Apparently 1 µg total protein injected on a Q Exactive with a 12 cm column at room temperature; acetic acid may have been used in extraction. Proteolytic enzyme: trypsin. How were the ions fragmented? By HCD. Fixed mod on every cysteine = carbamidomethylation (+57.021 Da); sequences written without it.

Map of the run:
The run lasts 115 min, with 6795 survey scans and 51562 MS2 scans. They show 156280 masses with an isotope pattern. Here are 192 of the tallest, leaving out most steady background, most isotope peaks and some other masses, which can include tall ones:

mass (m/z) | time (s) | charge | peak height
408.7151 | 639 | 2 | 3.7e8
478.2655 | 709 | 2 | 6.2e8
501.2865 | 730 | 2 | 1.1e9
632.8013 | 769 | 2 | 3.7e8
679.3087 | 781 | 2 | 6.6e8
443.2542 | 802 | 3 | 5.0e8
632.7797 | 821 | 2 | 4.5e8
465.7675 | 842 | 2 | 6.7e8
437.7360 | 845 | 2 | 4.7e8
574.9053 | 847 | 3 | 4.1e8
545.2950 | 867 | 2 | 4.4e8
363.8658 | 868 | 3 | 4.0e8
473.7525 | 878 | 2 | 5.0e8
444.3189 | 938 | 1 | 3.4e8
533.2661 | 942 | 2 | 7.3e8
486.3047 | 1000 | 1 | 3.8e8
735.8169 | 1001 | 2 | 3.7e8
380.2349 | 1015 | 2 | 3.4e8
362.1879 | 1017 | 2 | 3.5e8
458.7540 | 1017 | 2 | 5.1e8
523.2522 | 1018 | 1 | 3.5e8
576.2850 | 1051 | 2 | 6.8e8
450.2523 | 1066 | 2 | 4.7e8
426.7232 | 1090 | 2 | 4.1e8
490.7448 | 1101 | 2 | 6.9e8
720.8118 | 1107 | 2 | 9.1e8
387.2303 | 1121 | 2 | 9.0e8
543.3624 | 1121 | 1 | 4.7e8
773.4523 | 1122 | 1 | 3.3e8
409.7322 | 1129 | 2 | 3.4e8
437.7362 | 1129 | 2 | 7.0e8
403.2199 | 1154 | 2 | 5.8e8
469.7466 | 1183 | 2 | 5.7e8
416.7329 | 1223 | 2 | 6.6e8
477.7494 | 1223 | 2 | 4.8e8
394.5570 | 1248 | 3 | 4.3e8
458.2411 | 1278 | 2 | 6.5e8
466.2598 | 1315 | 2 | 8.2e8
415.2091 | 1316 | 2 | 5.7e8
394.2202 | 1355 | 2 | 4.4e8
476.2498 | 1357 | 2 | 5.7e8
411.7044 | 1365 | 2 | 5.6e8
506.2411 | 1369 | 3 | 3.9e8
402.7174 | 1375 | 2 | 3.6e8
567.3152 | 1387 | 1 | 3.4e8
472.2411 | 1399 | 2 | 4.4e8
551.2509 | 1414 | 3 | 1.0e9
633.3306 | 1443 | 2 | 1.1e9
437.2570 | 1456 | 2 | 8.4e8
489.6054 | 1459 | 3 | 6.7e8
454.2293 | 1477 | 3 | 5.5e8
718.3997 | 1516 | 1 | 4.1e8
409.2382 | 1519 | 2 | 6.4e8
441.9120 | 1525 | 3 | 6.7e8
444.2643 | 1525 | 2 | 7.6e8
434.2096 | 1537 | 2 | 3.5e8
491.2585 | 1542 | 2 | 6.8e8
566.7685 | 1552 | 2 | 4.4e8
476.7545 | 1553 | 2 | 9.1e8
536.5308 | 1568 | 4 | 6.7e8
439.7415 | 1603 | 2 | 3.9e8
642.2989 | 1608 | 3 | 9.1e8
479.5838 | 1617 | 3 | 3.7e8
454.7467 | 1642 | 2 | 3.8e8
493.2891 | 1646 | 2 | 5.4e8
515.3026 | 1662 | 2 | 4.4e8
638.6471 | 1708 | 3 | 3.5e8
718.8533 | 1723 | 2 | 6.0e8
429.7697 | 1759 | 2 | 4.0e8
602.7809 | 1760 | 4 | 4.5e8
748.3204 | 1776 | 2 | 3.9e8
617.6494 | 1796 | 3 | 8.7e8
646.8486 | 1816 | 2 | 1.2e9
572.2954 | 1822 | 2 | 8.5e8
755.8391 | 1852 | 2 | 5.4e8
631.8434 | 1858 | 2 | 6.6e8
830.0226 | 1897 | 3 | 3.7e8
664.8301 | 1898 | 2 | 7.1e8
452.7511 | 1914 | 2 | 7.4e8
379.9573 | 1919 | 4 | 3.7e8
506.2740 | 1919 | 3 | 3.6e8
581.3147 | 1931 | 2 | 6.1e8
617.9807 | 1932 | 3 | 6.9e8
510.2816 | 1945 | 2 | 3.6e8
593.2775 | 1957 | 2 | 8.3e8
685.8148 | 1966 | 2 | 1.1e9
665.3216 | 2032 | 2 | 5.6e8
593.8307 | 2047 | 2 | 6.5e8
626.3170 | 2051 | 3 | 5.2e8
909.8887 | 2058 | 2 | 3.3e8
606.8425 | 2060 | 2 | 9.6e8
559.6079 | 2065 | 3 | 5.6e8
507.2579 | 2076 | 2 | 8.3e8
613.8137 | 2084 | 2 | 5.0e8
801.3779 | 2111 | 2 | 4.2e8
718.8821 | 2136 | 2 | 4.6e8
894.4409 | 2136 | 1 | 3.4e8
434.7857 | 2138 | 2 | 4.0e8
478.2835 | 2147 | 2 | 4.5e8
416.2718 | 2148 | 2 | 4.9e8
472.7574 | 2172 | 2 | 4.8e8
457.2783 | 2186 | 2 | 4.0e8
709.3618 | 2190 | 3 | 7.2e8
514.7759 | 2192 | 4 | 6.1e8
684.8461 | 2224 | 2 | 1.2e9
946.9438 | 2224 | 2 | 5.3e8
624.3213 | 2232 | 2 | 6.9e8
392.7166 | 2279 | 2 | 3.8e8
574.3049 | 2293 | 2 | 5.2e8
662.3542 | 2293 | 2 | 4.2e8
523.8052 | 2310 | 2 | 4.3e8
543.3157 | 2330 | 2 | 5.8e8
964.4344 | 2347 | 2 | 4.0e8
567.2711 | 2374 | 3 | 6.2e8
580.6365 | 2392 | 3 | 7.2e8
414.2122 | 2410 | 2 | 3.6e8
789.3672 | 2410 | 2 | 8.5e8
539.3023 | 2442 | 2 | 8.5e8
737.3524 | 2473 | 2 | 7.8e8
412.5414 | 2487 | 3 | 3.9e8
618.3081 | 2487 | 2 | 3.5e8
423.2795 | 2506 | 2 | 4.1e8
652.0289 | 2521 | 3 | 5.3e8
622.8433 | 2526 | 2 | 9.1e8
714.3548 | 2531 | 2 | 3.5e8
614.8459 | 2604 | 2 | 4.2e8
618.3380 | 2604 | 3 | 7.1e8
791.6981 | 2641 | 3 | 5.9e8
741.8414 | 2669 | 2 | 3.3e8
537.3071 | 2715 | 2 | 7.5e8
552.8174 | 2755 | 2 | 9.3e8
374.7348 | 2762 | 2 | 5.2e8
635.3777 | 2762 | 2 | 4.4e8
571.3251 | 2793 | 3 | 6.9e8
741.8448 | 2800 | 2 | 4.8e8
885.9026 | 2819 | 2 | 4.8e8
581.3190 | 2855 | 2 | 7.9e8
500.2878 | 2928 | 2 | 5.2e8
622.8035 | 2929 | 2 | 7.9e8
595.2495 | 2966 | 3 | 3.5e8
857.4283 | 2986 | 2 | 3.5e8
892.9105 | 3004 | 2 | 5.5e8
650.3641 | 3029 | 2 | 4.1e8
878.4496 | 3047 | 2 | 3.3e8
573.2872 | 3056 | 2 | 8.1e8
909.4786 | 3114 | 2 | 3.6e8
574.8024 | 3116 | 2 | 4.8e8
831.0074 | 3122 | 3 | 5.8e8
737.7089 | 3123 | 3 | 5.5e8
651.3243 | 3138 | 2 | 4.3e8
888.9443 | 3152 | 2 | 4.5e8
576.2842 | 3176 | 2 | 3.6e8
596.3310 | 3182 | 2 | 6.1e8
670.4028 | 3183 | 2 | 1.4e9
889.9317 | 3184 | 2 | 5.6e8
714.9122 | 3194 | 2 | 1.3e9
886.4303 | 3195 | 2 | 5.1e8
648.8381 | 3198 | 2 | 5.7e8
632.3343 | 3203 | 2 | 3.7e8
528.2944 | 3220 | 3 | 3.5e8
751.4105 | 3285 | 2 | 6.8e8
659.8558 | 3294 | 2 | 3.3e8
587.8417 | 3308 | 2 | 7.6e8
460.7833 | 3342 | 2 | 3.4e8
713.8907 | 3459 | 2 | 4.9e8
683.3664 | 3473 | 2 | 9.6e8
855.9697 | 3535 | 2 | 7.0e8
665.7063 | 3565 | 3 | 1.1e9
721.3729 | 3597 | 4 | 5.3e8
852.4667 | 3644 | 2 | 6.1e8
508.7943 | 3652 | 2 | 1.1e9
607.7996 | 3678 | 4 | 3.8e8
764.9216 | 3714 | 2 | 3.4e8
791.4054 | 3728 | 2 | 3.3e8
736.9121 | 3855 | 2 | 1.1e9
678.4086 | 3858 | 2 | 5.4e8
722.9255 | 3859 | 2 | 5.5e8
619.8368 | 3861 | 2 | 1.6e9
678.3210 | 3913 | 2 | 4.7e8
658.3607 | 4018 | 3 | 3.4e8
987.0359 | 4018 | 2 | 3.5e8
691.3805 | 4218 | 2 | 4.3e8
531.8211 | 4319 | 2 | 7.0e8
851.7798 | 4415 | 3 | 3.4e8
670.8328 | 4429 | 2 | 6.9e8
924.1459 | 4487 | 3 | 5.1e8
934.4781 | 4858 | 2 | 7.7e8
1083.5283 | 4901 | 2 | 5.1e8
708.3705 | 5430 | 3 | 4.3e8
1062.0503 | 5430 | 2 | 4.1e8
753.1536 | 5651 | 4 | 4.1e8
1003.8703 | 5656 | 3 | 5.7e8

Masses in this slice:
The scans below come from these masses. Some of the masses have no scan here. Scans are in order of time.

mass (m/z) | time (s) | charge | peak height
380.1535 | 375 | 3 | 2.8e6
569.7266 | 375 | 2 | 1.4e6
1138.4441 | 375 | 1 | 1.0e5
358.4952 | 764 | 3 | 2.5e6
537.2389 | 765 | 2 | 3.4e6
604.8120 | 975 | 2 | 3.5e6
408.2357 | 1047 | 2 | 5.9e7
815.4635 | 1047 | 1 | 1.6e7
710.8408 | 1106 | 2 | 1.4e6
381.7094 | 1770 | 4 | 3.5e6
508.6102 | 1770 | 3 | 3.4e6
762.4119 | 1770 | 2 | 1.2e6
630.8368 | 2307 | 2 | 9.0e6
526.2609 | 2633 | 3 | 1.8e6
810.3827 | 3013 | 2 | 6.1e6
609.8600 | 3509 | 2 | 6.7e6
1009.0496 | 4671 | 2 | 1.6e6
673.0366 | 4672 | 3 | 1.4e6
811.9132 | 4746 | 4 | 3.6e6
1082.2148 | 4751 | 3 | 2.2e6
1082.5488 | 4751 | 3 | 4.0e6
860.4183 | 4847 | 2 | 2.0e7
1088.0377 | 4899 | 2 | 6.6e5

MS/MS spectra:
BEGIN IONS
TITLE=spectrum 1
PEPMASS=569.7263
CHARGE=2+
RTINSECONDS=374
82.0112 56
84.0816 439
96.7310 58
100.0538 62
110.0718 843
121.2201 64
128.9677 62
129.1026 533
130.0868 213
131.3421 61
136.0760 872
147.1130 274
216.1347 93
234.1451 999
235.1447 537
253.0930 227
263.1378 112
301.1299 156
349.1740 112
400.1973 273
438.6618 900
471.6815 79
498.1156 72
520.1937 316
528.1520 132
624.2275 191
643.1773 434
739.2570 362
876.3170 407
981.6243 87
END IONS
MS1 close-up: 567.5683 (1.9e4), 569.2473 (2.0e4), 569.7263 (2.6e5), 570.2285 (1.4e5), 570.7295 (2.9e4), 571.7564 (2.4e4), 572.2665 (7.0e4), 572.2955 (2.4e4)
Matched peaks:
84.0816: K-NH3 immonium
110.0718: H immonium
129.1026: y1-H2O+
130.0868: y1-NH3+
136.0760: Y immonium
147.1130: y1+
216.1347: y2-H2O+
234.1451: y2+
235.1447: a2+
253.0930: int. HD
263.1378: b2+
301.1299: int. YH
349.1740: y3+
400.1973: b3+
438.6618: y7++
520.1937: y8++
528.1520: int. HDCD
624.2275: y5+
739.2570: y6+
876.3170: y7+
Call: VYHDCDDSK (99%)

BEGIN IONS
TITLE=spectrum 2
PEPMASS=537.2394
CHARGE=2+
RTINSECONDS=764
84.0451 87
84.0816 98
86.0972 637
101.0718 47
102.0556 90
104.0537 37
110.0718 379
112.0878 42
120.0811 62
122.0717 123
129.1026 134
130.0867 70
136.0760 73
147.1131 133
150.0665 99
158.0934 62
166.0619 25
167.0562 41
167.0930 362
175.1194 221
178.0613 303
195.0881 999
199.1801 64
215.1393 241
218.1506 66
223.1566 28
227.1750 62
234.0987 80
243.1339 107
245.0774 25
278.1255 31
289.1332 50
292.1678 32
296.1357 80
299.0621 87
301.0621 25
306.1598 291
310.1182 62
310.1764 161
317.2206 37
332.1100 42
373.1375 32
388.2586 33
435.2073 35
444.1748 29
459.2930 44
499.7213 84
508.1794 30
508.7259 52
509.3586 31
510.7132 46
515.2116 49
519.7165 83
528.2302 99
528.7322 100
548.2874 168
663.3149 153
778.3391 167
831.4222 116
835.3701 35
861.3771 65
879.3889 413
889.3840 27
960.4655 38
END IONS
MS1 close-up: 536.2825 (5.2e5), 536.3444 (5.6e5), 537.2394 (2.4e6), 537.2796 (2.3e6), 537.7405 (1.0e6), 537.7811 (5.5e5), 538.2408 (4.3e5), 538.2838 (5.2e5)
Matched peaks:
84.0451: E-H2O immonium
86.0972: L/I immonium
102.0556: E immonium
104.0537: M immonium
110.0718: H immonium
112.0878: R-NH3 immonium
158.0934: y1-NH3+
167.0930: a2+
175.1194: y1+
195.0881: b2+
278.1255: b3-H2O+
289.1332: y2-NH3+
296.1357: b3+
306.1598: y2+
332.1100: int. TDD
435.2073: y3+
499.7213: y8-H2O++
508.1794: b5-H2O+
508.7259: y8++
528.2302: p-H2O++
528.7322: p-H2O++ iso1
548.2874: y4+
663.3149: y5+
778.3391: y6+
861.3771: y7-H2O+
879.3889: y7+
Call: GHTDDIEMR (99%)
Probably co-isolated: LEDEQAAVAK [z=2] - y1+ 147.1131, y2+ 218.1506, b2+ 243.1339, y3+ 317.2206, y4+ 388.2586, y5+ 459.2930, y8+ 831.4222, y9+ 960.4655

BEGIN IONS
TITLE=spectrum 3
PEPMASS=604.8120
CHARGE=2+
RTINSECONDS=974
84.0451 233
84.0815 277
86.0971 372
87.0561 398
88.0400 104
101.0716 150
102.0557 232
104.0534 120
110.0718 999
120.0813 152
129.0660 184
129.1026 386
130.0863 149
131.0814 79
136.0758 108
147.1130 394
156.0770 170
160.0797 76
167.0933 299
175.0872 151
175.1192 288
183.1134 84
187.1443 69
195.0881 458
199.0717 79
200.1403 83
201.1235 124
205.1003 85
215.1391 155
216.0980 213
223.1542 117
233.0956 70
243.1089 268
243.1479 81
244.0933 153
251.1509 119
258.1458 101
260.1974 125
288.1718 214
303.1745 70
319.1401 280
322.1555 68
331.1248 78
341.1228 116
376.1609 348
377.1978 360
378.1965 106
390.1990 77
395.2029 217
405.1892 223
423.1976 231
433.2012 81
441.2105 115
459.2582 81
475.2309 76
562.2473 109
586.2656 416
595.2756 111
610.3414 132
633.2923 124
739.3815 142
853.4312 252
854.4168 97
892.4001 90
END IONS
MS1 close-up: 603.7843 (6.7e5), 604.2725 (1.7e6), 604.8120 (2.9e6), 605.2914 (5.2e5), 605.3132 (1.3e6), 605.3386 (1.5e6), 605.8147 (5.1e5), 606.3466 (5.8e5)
Matched peaks:
84.0451: E-H2O immonium
86.0971: L/I immonium
87.0561: N immonium
101.0716: a2+
102.0557: E immonium
110.0718: H immonium
129.0660: b2+
175.1192: y1+
243.1089: b3+
303.1745: y2+
610.3414: y5+
739.3815: y6+
853.4312: y7+
Call: GANINEGHLQR (85%)

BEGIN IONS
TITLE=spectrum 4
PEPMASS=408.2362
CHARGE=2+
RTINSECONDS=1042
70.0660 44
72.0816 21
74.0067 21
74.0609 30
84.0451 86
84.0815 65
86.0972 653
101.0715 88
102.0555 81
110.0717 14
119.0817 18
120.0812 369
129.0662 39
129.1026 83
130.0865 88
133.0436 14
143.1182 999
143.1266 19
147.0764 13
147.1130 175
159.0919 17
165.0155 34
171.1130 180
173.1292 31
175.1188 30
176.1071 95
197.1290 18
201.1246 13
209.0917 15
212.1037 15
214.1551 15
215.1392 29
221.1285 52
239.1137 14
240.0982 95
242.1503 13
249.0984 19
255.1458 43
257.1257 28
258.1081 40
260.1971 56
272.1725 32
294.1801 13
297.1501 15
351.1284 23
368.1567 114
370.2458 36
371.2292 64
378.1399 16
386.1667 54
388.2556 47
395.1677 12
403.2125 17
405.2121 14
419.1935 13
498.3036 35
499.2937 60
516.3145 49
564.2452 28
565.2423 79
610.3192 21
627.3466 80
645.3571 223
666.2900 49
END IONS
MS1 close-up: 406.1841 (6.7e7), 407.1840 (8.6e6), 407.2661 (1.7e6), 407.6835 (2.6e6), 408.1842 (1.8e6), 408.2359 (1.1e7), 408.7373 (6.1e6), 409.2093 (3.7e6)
Matched peaks:
84.0451: E-H2O immonium
84.0815: K-NH3 immonium
86.0972: L/I immonium
101.0715: Q immonium
102.0555: E immonium
129.1026: y1-H2O+
130.0865: y1-NH3+
143.1182: a2+
147.1130: y1+
171.1130: b2+
214.1551: int. QL-CO
240.0982: int. EQ-H2O
242.1503: int. QL
257.1257: int. QQ
258.1081: int. EQ
260.1971: y2+
368.1567: int. EQQ-H2O
370.2458: y3-H2O+
371.2292: y3-NH3+
386.1667: int. EQQ
388.2556: y3+
498.3036: y4-H2O+
516.3145: y4+
627.3466: y5-H2O+
645.3571: y5+
Call: GLEQQLK (98%)

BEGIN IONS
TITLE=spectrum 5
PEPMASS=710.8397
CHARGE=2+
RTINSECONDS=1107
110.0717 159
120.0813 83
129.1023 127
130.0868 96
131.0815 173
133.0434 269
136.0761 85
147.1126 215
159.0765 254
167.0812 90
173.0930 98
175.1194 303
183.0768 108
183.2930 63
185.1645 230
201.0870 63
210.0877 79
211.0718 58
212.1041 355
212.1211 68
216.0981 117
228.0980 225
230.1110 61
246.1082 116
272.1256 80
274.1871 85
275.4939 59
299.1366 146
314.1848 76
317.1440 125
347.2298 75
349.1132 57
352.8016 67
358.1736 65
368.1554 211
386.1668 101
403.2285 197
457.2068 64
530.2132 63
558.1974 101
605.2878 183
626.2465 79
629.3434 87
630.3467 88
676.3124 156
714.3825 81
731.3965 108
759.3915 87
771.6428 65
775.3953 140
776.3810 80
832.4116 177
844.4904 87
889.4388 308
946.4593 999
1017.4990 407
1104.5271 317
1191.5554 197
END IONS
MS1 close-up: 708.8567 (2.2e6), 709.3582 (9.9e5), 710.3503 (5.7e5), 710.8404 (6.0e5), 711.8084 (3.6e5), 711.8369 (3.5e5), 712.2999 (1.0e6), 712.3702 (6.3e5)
Matched peaks:
131.0815: a2+
159.0765: b2+
175.1194: y1+
212.1041: b3-H2O+
216.0981: int. SAG
228.0980: int. SAS-H2O
230.1110: b3+
246.1082: int. SAS
274.1871: y2+
299.1366: b4-H2O+
317.1440: b4+
386.1668: b5-H2O+
403.2285: y3+
457.2068: b6-H2O+
605.2878: y5+
775.3953: y7+
832.4116: y8+
889.4388: y9+
946.4593: y10+
1017.4990: y11+
1104.5271: y12+
1191.5554: y13+
Call: ASASSAGGGGLSDEVR (99%)

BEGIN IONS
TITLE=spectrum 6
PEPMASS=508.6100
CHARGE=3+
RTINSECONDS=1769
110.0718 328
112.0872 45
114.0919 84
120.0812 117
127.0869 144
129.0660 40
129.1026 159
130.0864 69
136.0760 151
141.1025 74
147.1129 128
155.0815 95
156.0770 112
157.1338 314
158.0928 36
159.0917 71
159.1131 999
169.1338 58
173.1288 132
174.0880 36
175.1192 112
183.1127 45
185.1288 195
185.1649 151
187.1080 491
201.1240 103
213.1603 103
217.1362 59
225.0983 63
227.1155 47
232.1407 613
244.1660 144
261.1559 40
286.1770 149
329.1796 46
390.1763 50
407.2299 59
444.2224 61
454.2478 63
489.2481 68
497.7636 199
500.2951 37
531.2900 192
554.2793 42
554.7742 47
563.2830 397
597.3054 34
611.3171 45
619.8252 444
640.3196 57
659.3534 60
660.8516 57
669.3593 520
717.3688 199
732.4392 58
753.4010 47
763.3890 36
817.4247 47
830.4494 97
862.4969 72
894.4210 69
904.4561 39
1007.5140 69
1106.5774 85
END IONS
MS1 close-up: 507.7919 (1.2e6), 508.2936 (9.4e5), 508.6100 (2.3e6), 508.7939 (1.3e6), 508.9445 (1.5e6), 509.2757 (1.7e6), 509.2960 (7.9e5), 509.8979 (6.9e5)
Matched peaks:
110.0718: H immonium
112.0872: R-NH3 immonium
158.0928: y1-NH3+
159.1131: a2+
174.0880: y3++
175.1192: y1+
185.1649: int. VL-CO
187.1080: b2+
213.1603: int. VL
225.0983: int. SH
232.1407: y2+
286.1770: b3+
329.1796: y6++
444.2224: y4+
454.2478: y8++
489.2481: y9-NH3++
497.7636: y9++
554.2793: y10-H2O++
554.7742: y10-NH3++
563.2830: y10++
611.3171: y11-NH3++
619.8252: y11++
640.3196: y6-NH3+
660.8516: y12-NH3++
669.3593: y12++
753.4010: y7-NH3+
Call: SVVLMSHLGRPDGR (99%)

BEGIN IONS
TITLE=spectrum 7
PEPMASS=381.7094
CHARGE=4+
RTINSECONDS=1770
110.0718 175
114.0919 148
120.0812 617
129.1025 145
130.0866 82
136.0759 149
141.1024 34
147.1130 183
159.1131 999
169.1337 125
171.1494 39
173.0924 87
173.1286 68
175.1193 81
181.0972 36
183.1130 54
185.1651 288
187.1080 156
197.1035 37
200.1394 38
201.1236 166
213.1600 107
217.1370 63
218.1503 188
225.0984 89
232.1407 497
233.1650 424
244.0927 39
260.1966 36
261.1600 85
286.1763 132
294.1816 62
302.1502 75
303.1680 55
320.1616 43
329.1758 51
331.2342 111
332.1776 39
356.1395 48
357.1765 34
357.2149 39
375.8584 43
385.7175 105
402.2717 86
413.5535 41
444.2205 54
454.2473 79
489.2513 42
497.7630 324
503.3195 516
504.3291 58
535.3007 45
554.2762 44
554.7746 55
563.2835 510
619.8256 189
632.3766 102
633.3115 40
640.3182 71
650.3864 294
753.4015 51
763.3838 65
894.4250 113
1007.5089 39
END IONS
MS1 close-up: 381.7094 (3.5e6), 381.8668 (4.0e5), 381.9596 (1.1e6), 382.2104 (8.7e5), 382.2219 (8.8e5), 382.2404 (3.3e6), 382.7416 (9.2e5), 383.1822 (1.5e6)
Same neutral mass as scan 6, in a different charge state and at about the same time. The peaks in common include that scan's y1+, y2+, y4+, y6++, y8++, y9++, y10++ and y11++.
Matched peaks:
110.0718: H immonium
159.1131: a2+
175.1193: y1+
185.1651: int. VL-CO
187.1080: b2+
197.1035: int. SH-CO
213.1600: int. VL
225.0984: int. SH
232.1407: y2+
286.1763: b3+
303.1680: y8+++
329.1758: y6++
332.1776: y9+++
356.1395: int. MSH
375.8584: y10+++
385.7175: y7++
413.5535: y11+++
444.2205: y4+
454.2473: y8++
489.2513: y9-NH3++
497.7630: y9++
554.2762: y10-H2O++
554.7746: y10-NH3++
563.2835: y10++
619.8256: y11++
640.3182: y6-NH3+
753.4015: y7-NH3+
Call: SVVLMSHLGRPDGR (99%)
Probably co-isolated: LFTALAK [z=2] - y1+ 147.1130, y2+ 218.1503, b2+ 261.1600, y3+ 331.2342, y4+ 402.2717, y5+ 503.3195, y6+ 650.3864

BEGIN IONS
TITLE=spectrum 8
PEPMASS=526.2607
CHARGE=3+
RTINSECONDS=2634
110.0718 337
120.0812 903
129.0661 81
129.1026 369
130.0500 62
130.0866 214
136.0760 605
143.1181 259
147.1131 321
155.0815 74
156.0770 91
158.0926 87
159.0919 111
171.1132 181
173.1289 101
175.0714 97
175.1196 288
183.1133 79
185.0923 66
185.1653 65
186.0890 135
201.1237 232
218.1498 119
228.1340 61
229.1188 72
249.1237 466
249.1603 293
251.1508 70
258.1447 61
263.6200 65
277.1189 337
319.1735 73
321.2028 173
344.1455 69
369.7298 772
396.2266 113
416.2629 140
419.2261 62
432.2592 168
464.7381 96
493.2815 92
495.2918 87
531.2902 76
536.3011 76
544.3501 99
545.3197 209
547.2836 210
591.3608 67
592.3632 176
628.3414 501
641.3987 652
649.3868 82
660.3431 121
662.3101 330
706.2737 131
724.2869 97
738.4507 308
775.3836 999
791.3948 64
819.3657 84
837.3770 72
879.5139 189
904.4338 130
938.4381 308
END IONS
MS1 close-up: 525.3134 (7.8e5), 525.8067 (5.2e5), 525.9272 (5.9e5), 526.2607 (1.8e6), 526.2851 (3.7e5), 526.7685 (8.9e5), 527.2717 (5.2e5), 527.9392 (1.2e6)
Matched peaks: nothing assigned
Call: unknown

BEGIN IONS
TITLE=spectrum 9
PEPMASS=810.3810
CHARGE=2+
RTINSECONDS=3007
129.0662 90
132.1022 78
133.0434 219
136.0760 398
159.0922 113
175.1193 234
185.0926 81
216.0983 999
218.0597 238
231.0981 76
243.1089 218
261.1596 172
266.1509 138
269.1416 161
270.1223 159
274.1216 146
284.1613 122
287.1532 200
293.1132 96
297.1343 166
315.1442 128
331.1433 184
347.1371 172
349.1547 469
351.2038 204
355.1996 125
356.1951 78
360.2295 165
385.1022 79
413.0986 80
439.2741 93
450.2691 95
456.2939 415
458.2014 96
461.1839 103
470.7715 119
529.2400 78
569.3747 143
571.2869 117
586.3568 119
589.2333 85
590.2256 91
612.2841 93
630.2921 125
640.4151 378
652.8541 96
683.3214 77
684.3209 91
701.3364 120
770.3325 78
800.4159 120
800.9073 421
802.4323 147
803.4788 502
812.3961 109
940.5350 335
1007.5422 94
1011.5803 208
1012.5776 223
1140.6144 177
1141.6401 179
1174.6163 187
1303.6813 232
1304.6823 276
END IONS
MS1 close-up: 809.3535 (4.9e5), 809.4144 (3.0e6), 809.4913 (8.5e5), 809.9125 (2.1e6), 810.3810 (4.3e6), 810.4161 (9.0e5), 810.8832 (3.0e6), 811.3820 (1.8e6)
Matched peaks:
132.1022: y1+
133.0434: C(cam) immonium
216.0983: b2+
331.1433: y3-H2O+
347.1371: b3+
349.1547: y3+
612.2841: b6-H2O+
630.2921: b6+
683.3214: b7-H2O+
701.3364: b7+
Call: TNMPSVASQNQLCGL (85%)

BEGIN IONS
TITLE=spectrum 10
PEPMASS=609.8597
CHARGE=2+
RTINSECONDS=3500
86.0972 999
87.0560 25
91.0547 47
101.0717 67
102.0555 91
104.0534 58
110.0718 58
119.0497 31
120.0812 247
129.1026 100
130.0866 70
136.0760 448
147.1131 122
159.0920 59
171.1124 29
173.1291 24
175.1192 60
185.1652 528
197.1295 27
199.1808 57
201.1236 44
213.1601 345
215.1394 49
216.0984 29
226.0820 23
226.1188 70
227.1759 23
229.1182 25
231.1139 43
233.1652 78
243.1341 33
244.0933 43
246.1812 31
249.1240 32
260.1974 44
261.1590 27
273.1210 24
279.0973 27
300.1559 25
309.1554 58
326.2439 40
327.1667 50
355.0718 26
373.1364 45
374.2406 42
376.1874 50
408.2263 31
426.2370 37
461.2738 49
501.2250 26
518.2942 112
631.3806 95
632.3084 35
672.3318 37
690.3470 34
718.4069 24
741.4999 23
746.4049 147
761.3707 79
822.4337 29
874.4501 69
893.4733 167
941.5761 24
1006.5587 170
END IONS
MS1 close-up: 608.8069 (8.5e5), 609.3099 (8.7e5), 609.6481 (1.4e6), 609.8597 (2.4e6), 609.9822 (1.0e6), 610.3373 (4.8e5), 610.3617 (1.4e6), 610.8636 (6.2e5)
Matched peaks:
86.0972: L/I immonium
120.0812: F immonium
129.1026: y1-H2O+
130.0866: y1-NH3+
147.1131: y1+
171.1124: int. LG
185.1652: a2+
199.1808: int. IL-CO
201.1236: int. DL-CO
213.1601: b2+
216.0984: int. SGA
227.1759: int. IL
229.1182: int. DL
233.1652: int. LF-CO
246.1812: y2+
261.1590: int. LF
273.1210: int. GSGA
326.2439: b3+
374.2406: y4+
376.1874: int. LFD
461.2738: y5+
518.2942: y6+
631.3806: y7+
746.4049: y8+
893.4733: y9+
1006.5587: y10+
Call: VILFDLGSGAVK (99%)

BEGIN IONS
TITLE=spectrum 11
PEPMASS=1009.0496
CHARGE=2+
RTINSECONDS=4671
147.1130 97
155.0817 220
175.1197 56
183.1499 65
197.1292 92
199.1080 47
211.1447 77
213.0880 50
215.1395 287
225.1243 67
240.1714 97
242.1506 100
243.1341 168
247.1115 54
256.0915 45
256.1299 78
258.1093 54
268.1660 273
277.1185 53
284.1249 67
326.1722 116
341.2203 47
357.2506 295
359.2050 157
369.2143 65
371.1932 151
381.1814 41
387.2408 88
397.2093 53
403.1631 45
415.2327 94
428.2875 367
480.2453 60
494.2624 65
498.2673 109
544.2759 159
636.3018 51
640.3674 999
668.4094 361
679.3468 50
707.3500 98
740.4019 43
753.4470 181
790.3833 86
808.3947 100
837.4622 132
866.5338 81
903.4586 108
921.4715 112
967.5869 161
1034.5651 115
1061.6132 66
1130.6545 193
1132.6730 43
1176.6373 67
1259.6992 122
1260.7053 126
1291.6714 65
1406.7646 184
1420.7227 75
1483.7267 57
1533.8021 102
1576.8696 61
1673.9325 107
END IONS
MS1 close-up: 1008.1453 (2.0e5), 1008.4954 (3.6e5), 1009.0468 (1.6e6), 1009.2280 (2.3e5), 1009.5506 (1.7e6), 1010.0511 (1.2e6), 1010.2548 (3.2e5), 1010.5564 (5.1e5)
Matched peaks:
147.1130: y1+
155.0817: int. PG
183.1499: int. IP-CO
199.1080: int. TP
211.1447: int. IP
213.0880: int. PD
215.1395: a2+
225.1243: b2-H2O+
243.1341: b2+
256.1299: int. TPG
268.1660: int. PGL
277.1185: int. FE
284.1249: int. PDA
326.1722: b3-H2O+
357.2506: y3+
369.2143: int. ITPG
397.2093: int. IPDA
415.2327: int. PGLF
428.2875: y4+
480.2453: b5-H2O+
494.2624: int. PDAPI
544.2759: int. PGLFE
640.3674: y6+
740.4019: b7-H2O+
753.4470: y7+
837.4622: y15++
866.5338: y8+
967.5869: y9+
1130.6545: y10+
1259.6992: y11+
1260.7053: y11+ iso1
1406.7646: y12+
1576.8696: y14+
1673.9325: y15+
Call: EITPGLFEYTLIPDAPIK (99%)
Probably co-isolated: IQEILEDDFFVPVIPSR [z=2] - y1+ 175.1197, b2+ 242.1506, y3+ 359.2050, b3+ 371.1932, y6+ 668.4094, y9+ 1061.6132, y10+ 1176.6373, y11+ 1291.6714, y12+ 1420.7227, y13+ 1533.8021

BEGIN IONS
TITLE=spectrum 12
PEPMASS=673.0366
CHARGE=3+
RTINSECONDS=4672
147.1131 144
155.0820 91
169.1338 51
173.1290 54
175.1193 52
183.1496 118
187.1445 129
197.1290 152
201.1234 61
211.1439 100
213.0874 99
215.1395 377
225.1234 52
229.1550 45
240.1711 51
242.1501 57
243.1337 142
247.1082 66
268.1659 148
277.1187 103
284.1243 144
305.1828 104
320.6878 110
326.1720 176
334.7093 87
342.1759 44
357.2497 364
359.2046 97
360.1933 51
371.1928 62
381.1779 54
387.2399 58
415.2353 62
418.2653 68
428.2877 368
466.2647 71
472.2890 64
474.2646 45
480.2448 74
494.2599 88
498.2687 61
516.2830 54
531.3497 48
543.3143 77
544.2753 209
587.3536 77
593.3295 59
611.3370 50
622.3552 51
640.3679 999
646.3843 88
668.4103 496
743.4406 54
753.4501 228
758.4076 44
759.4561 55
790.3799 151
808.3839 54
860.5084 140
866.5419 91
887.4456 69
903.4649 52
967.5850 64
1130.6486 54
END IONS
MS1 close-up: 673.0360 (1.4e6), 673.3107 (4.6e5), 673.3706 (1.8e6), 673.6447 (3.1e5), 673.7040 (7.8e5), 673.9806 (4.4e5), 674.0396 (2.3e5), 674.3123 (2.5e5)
Same neutral mass as scan 11, in a different charge state and at about the same time. The peaks in common include scan 11's y1+, y3+, y4+, y6+, y7+, y8+, y9+ and y10+.
Matched peaks:
147.1131: y1+
155.0820: int. PG
183.1496: int. IP-CO
211.1439: int. IP
213.0874: int. PD
215.1395: a2+
225.1234: b2-H2O+
243.1337: b2+
268.1659: int. PGL
277.1187: int. FE
284.1243: int. PDA
320.6878: y6++
326.1720: b3-H2O+
357.2497: y3+
381.1779: int. PDAP
415.2353: int. PGLF
428.2877: y4+
480.2448: b5-H2O+
494.2599: int. PDAPI
543.3143: y5+
544.2753: int. PGLFE
593.3295: b6-H2O+
611.3370: b6+
622.3552: y6-H2O+
640.3679: y6+
753.4501: y7+
758.4076: b7+
866.5419: y8+
887.4456: b8+
967.5850: y9+
1130.6486: y10+
Call: EITPGLFEYTLIPDAPIK (99%)
Probably co-isolated: IQEILEDDFFVPVIPSR [z=3] - y1+ 175.1193, b2+ 242.1501, y3+ 359.2046, b3+ 371.1928, y4+ 472.2890, y6+ 668.4103

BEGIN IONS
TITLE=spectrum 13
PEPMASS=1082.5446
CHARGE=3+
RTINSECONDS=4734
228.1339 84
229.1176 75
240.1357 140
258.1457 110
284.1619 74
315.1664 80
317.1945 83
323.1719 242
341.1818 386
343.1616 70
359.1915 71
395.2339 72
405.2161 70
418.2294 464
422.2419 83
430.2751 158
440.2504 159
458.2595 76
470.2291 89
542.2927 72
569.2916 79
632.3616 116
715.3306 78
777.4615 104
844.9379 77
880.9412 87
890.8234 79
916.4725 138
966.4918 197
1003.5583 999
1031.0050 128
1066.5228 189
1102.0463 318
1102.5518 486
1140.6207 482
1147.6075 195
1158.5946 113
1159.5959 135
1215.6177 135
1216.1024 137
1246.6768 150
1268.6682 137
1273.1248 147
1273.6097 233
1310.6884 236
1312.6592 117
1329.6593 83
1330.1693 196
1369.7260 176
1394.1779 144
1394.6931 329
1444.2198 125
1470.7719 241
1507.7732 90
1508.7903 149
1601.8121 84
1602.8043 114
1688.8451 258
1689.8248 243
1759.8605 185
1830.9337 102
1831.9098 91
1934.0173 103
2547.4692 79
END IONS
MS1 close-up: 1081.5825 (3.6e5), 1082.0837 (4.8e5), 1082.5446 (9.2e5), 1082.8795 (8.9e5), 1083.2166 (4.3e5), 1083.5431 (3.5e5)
Matched peaks:
229.1176: int. VE
240.1357: b3-H2O+
258.1457: b3+
317.1945: y3+
341.1818: b4-H2O+
359.1915: b4+
430.2751: y4+
440.2504: b5-H2O+
458.2595: b5+
569.2916: b6-H2O+
777.4615: y7+
844.9379: y15++
966.4918: y18++
1003.5583: y9+
1031.0050: y19++
1066.5228: y20++
1102.0463: y21++
1102.5518: y21++ iso1
1140.6207: y10+
1158.5946: y22++
1216.1024: y23++
1268.6682: y11+
1273.6097: y24++
1330.1693: y25++
1369.7260: y12+
1394.6931: y26++
1444.2198: y27++
1470.7719: y13+
1601.8121: y14+
1602.8043: y14+ iso1
1688.8451: y15+
1759.8605: y16+
1830.9337: y17+
Call: GVTTVELDN(+0.98)LAAETAASMTTQHPEYALLAAR (65%); or GVTTVELDNLAAETAASMTTQHPEYALLAAR picked at isotope +1 (35%)

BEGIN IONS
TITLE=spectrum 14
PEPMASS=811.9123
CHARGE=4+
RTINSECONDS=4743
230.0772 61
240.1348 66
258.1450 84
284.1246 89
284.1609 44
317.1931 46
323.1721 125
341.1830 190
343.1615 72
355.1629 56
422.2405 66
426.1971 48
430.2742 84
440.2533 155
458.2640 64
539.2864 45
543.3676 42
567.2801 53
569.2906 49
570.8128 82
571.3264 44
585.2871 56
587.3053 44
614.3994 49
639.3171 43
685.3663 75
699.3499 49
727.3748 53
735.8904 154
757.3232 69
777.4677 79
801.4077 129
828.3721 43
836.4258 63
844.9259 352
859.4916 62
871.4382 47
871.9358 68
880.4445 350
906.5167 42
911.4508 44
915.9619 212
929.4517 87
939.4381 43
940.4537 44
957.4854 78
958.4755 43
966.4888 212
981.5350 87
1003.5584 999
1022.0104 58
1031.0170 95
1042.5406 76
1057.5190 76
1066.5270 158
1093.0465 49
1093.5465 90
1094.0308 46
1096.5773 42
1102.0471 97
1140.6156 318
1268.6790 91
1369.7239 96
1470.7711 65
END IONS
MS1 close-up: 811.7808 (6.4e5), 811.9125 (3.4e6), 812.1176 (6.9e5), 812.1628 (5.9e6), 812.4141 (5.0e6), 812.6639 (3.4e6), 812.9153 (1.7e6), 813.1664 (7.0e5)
Matched peaks:
230.0772: int. DN
240.1348: b3-H2O+
258.1450: b3+
317.1931: y3+
341.1830: b4-H2O+
343.1615: int. LDN
430.2742: y4+
440.2533: b5-H2O+
458.2640: b5+
543.3676: y5+
569.2906: b6-H2O+
570.8128: y10++
587.3053: b6+
614.3994: y6+
685.3663: y12++
727.3748: y13-NH3++
735.8904: y13++
777.4677: y7+
801.4077: y14++
844.9259: y15++
871.4382: y16-H2O++
871.9358: y16-NH3++
880.4445: y16++
911.4508: b9-H2O+
915.9619: y17++
929.4517: b9+
957.4854: y18-H2O++
966.4888: y18++
1003.5584: y9+
1022.0104: y19-H2O++
1031.0170: y19++
1042.5406: b10+
1057.5190: y20-H2O++
1066.5270: y20++
1093.0465: y21-H2O++
1093.5465: y21-H2O++ iso1
1102.0471: y21++
1140.6156: y10+
1268.6790: y11+
1369.7239: y12+
1470.7711: y13+
Call: GVTTVELDNLAAETAASMTTQHPEYALLAAR (99%)

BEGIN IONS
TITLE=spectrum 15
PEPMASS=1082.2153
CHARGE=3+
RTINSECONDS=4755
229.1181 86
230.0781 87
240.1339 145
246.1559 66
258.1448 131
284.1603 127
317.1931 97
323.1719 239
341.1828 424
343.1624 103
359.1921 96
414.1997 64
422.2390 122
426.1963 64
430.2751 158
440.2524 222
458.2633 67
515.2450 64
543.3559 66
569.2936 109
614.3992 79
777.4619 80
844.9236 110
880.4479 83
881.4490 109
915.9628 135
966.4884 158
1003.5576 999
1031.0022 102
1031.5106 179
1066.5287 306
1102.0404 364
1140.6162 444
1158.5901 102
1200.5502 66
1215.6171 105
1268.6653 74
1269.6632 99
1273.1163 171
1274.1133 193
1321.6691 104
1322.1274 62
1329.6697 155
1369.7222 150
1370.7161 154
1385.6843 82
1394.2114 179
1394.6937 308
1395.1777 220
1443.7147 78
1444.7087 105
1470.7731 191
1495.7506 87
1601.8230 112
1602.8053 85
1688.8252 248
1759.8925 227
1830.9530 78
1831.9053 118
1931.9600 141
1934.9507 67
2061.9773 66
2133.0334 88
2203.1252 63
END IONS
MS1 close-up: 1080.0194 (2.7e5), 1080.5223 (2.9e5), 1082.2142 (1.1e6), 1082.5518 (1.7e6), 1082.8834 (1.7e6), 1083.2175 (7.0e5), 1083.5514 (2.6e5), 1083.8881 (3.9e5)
The same neutral mass as scan 14, in a different charge state and at about the same time. Recurring here: that scan's y13+, y15++, y16++, y17++, y18++, y19++, y20++ and y21++.
Matched peaks:
229.1181: int. VE
230.0781: int. DN
240.1339: b3-H2O+
246.1559: y2+
258.1448: b3+
317.1931: y3+
341.1828: b4-H2O+
343.1624: int. LDN
359.1921: b4+
414.1997: int. DNLA
430.2751: y4+
440.2524: b5-H2O+
458.2633: b5+
543.3559: y5+
569.2936: b6-H2O+
614.3992: y6+
777.4619: y7+
844.9236: y15++
880.4479: y16++
915.9628: y17++
966.4884: y18++
1003.5576: y9+
1031.0022: y19++
1031.5106: y19++ iso1
1066.5287: y20++
1102.0404: y21++
1140.6162: y10+
1158.5901: y22++
1215.6171: y23++
1268.6653: y11+
1269.6632: y11+ iso1
1273.1163: y24++
1329.6697: y25++
1369.7222: y12+
1370.7161: y12+ iso1
1385.6843: y26-NH3++
1394.2114: y26++
1443.7147: y27++
1470.7731: y13+
1601.8230: y14+
1688.8252: y15+
1759.8925: y16+
1931.9600: y18+
Call: GVTTVELDNLAAETAASMTTQHPEYALLAAR (99%)

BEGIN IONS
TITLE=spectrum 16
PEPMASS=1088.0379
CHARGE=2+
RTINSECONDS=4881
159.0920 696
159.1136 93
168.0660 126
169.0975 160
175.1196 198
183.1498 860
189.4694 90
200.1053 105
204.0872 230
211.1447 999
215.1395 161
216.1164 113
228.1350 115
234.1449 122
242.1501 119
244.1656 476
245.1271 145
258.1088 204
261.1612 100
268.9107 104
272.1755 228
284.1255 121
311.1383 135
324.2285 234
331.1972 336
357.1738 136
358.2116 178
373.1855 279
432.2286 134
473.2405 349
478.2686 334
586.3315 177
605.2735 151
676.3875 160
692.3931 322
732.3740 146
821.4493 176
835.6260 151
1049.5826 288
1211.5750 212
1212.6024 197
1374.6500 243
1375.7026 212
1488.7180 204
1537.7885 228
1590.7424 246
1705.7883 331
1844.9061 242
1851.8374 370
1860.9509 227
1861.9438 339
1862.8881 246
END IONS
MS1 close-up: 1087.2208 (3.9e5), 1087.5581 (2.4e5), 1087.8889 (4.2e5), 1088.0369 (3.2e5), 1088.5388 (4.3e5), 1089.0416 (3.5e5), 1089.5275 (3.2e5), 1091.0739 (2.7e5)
Matched peaks:
183.1498: a2+
211.1447: b2+
215.1395: int. TL
244.1656: y2+
261.1612: int. IF
324.2285: b3+
331.1972: y3+
358.2116: int. PIF
473.2405: int. PIFD
478.2686: y4+
586.3315: b5+
692.3931: y6+
821.4493: y7+
1211.5750: y10+
1374.6500: y11+
1488.7180: y12+
1844.9061: b15+
1851.8374: y15+
Call: LPIFDTNYNFEETLFSPK (99%)

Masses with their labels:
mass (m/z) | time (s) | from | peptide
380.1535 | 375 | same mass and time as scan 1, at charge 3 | VYHDCDDSK
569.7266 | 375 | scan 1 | VYHDCDDSK
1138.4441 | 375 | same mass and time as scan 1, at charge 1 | VYHDCDDSK
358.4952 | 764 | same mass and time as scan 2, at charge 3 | GHTDDIEMR
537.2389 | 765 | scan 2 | GHTDDIEMR
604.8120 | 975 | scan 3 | GANINEGHLQR
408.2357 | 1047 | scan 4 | GLEQQLK
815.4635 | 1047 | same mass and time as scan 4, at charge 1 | GLEQQLK
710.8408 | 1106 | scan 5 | ASASSAGGGGLSDEVR
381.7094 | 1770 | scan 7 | SVVLMSHLGRPDGR
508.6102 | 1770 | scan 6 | SVVLMSHLGRPDGR
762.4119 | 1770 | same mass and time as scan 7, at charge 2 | SVVLMSHLGRPDGR
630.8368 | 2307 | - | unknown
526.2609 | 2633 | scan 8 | unknown
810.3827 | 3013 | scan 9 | TNMPSVASQNQLCGL
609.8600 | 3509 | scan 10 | VILFDLGSGAVK
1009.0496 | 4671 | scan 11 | EITPGLFEYTLIPDAPIK
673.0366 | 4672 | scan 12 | EITPGLFEYTLIPDAPIK
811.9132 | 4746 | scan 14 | GVTTVELDNLAAETAASMTTQHPEYALLAAR
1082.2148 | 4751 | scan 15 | GVTTVELDNLAAETAASMTTQHPEYALLAAR
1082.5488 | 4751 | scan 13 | GVTTVELDN(+0.98)LAAETAASMTTQHPEYALLAAR (uncertain)
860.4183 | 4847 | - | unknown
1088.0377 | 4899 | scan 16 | LPIFDTNYNFEETLFSPK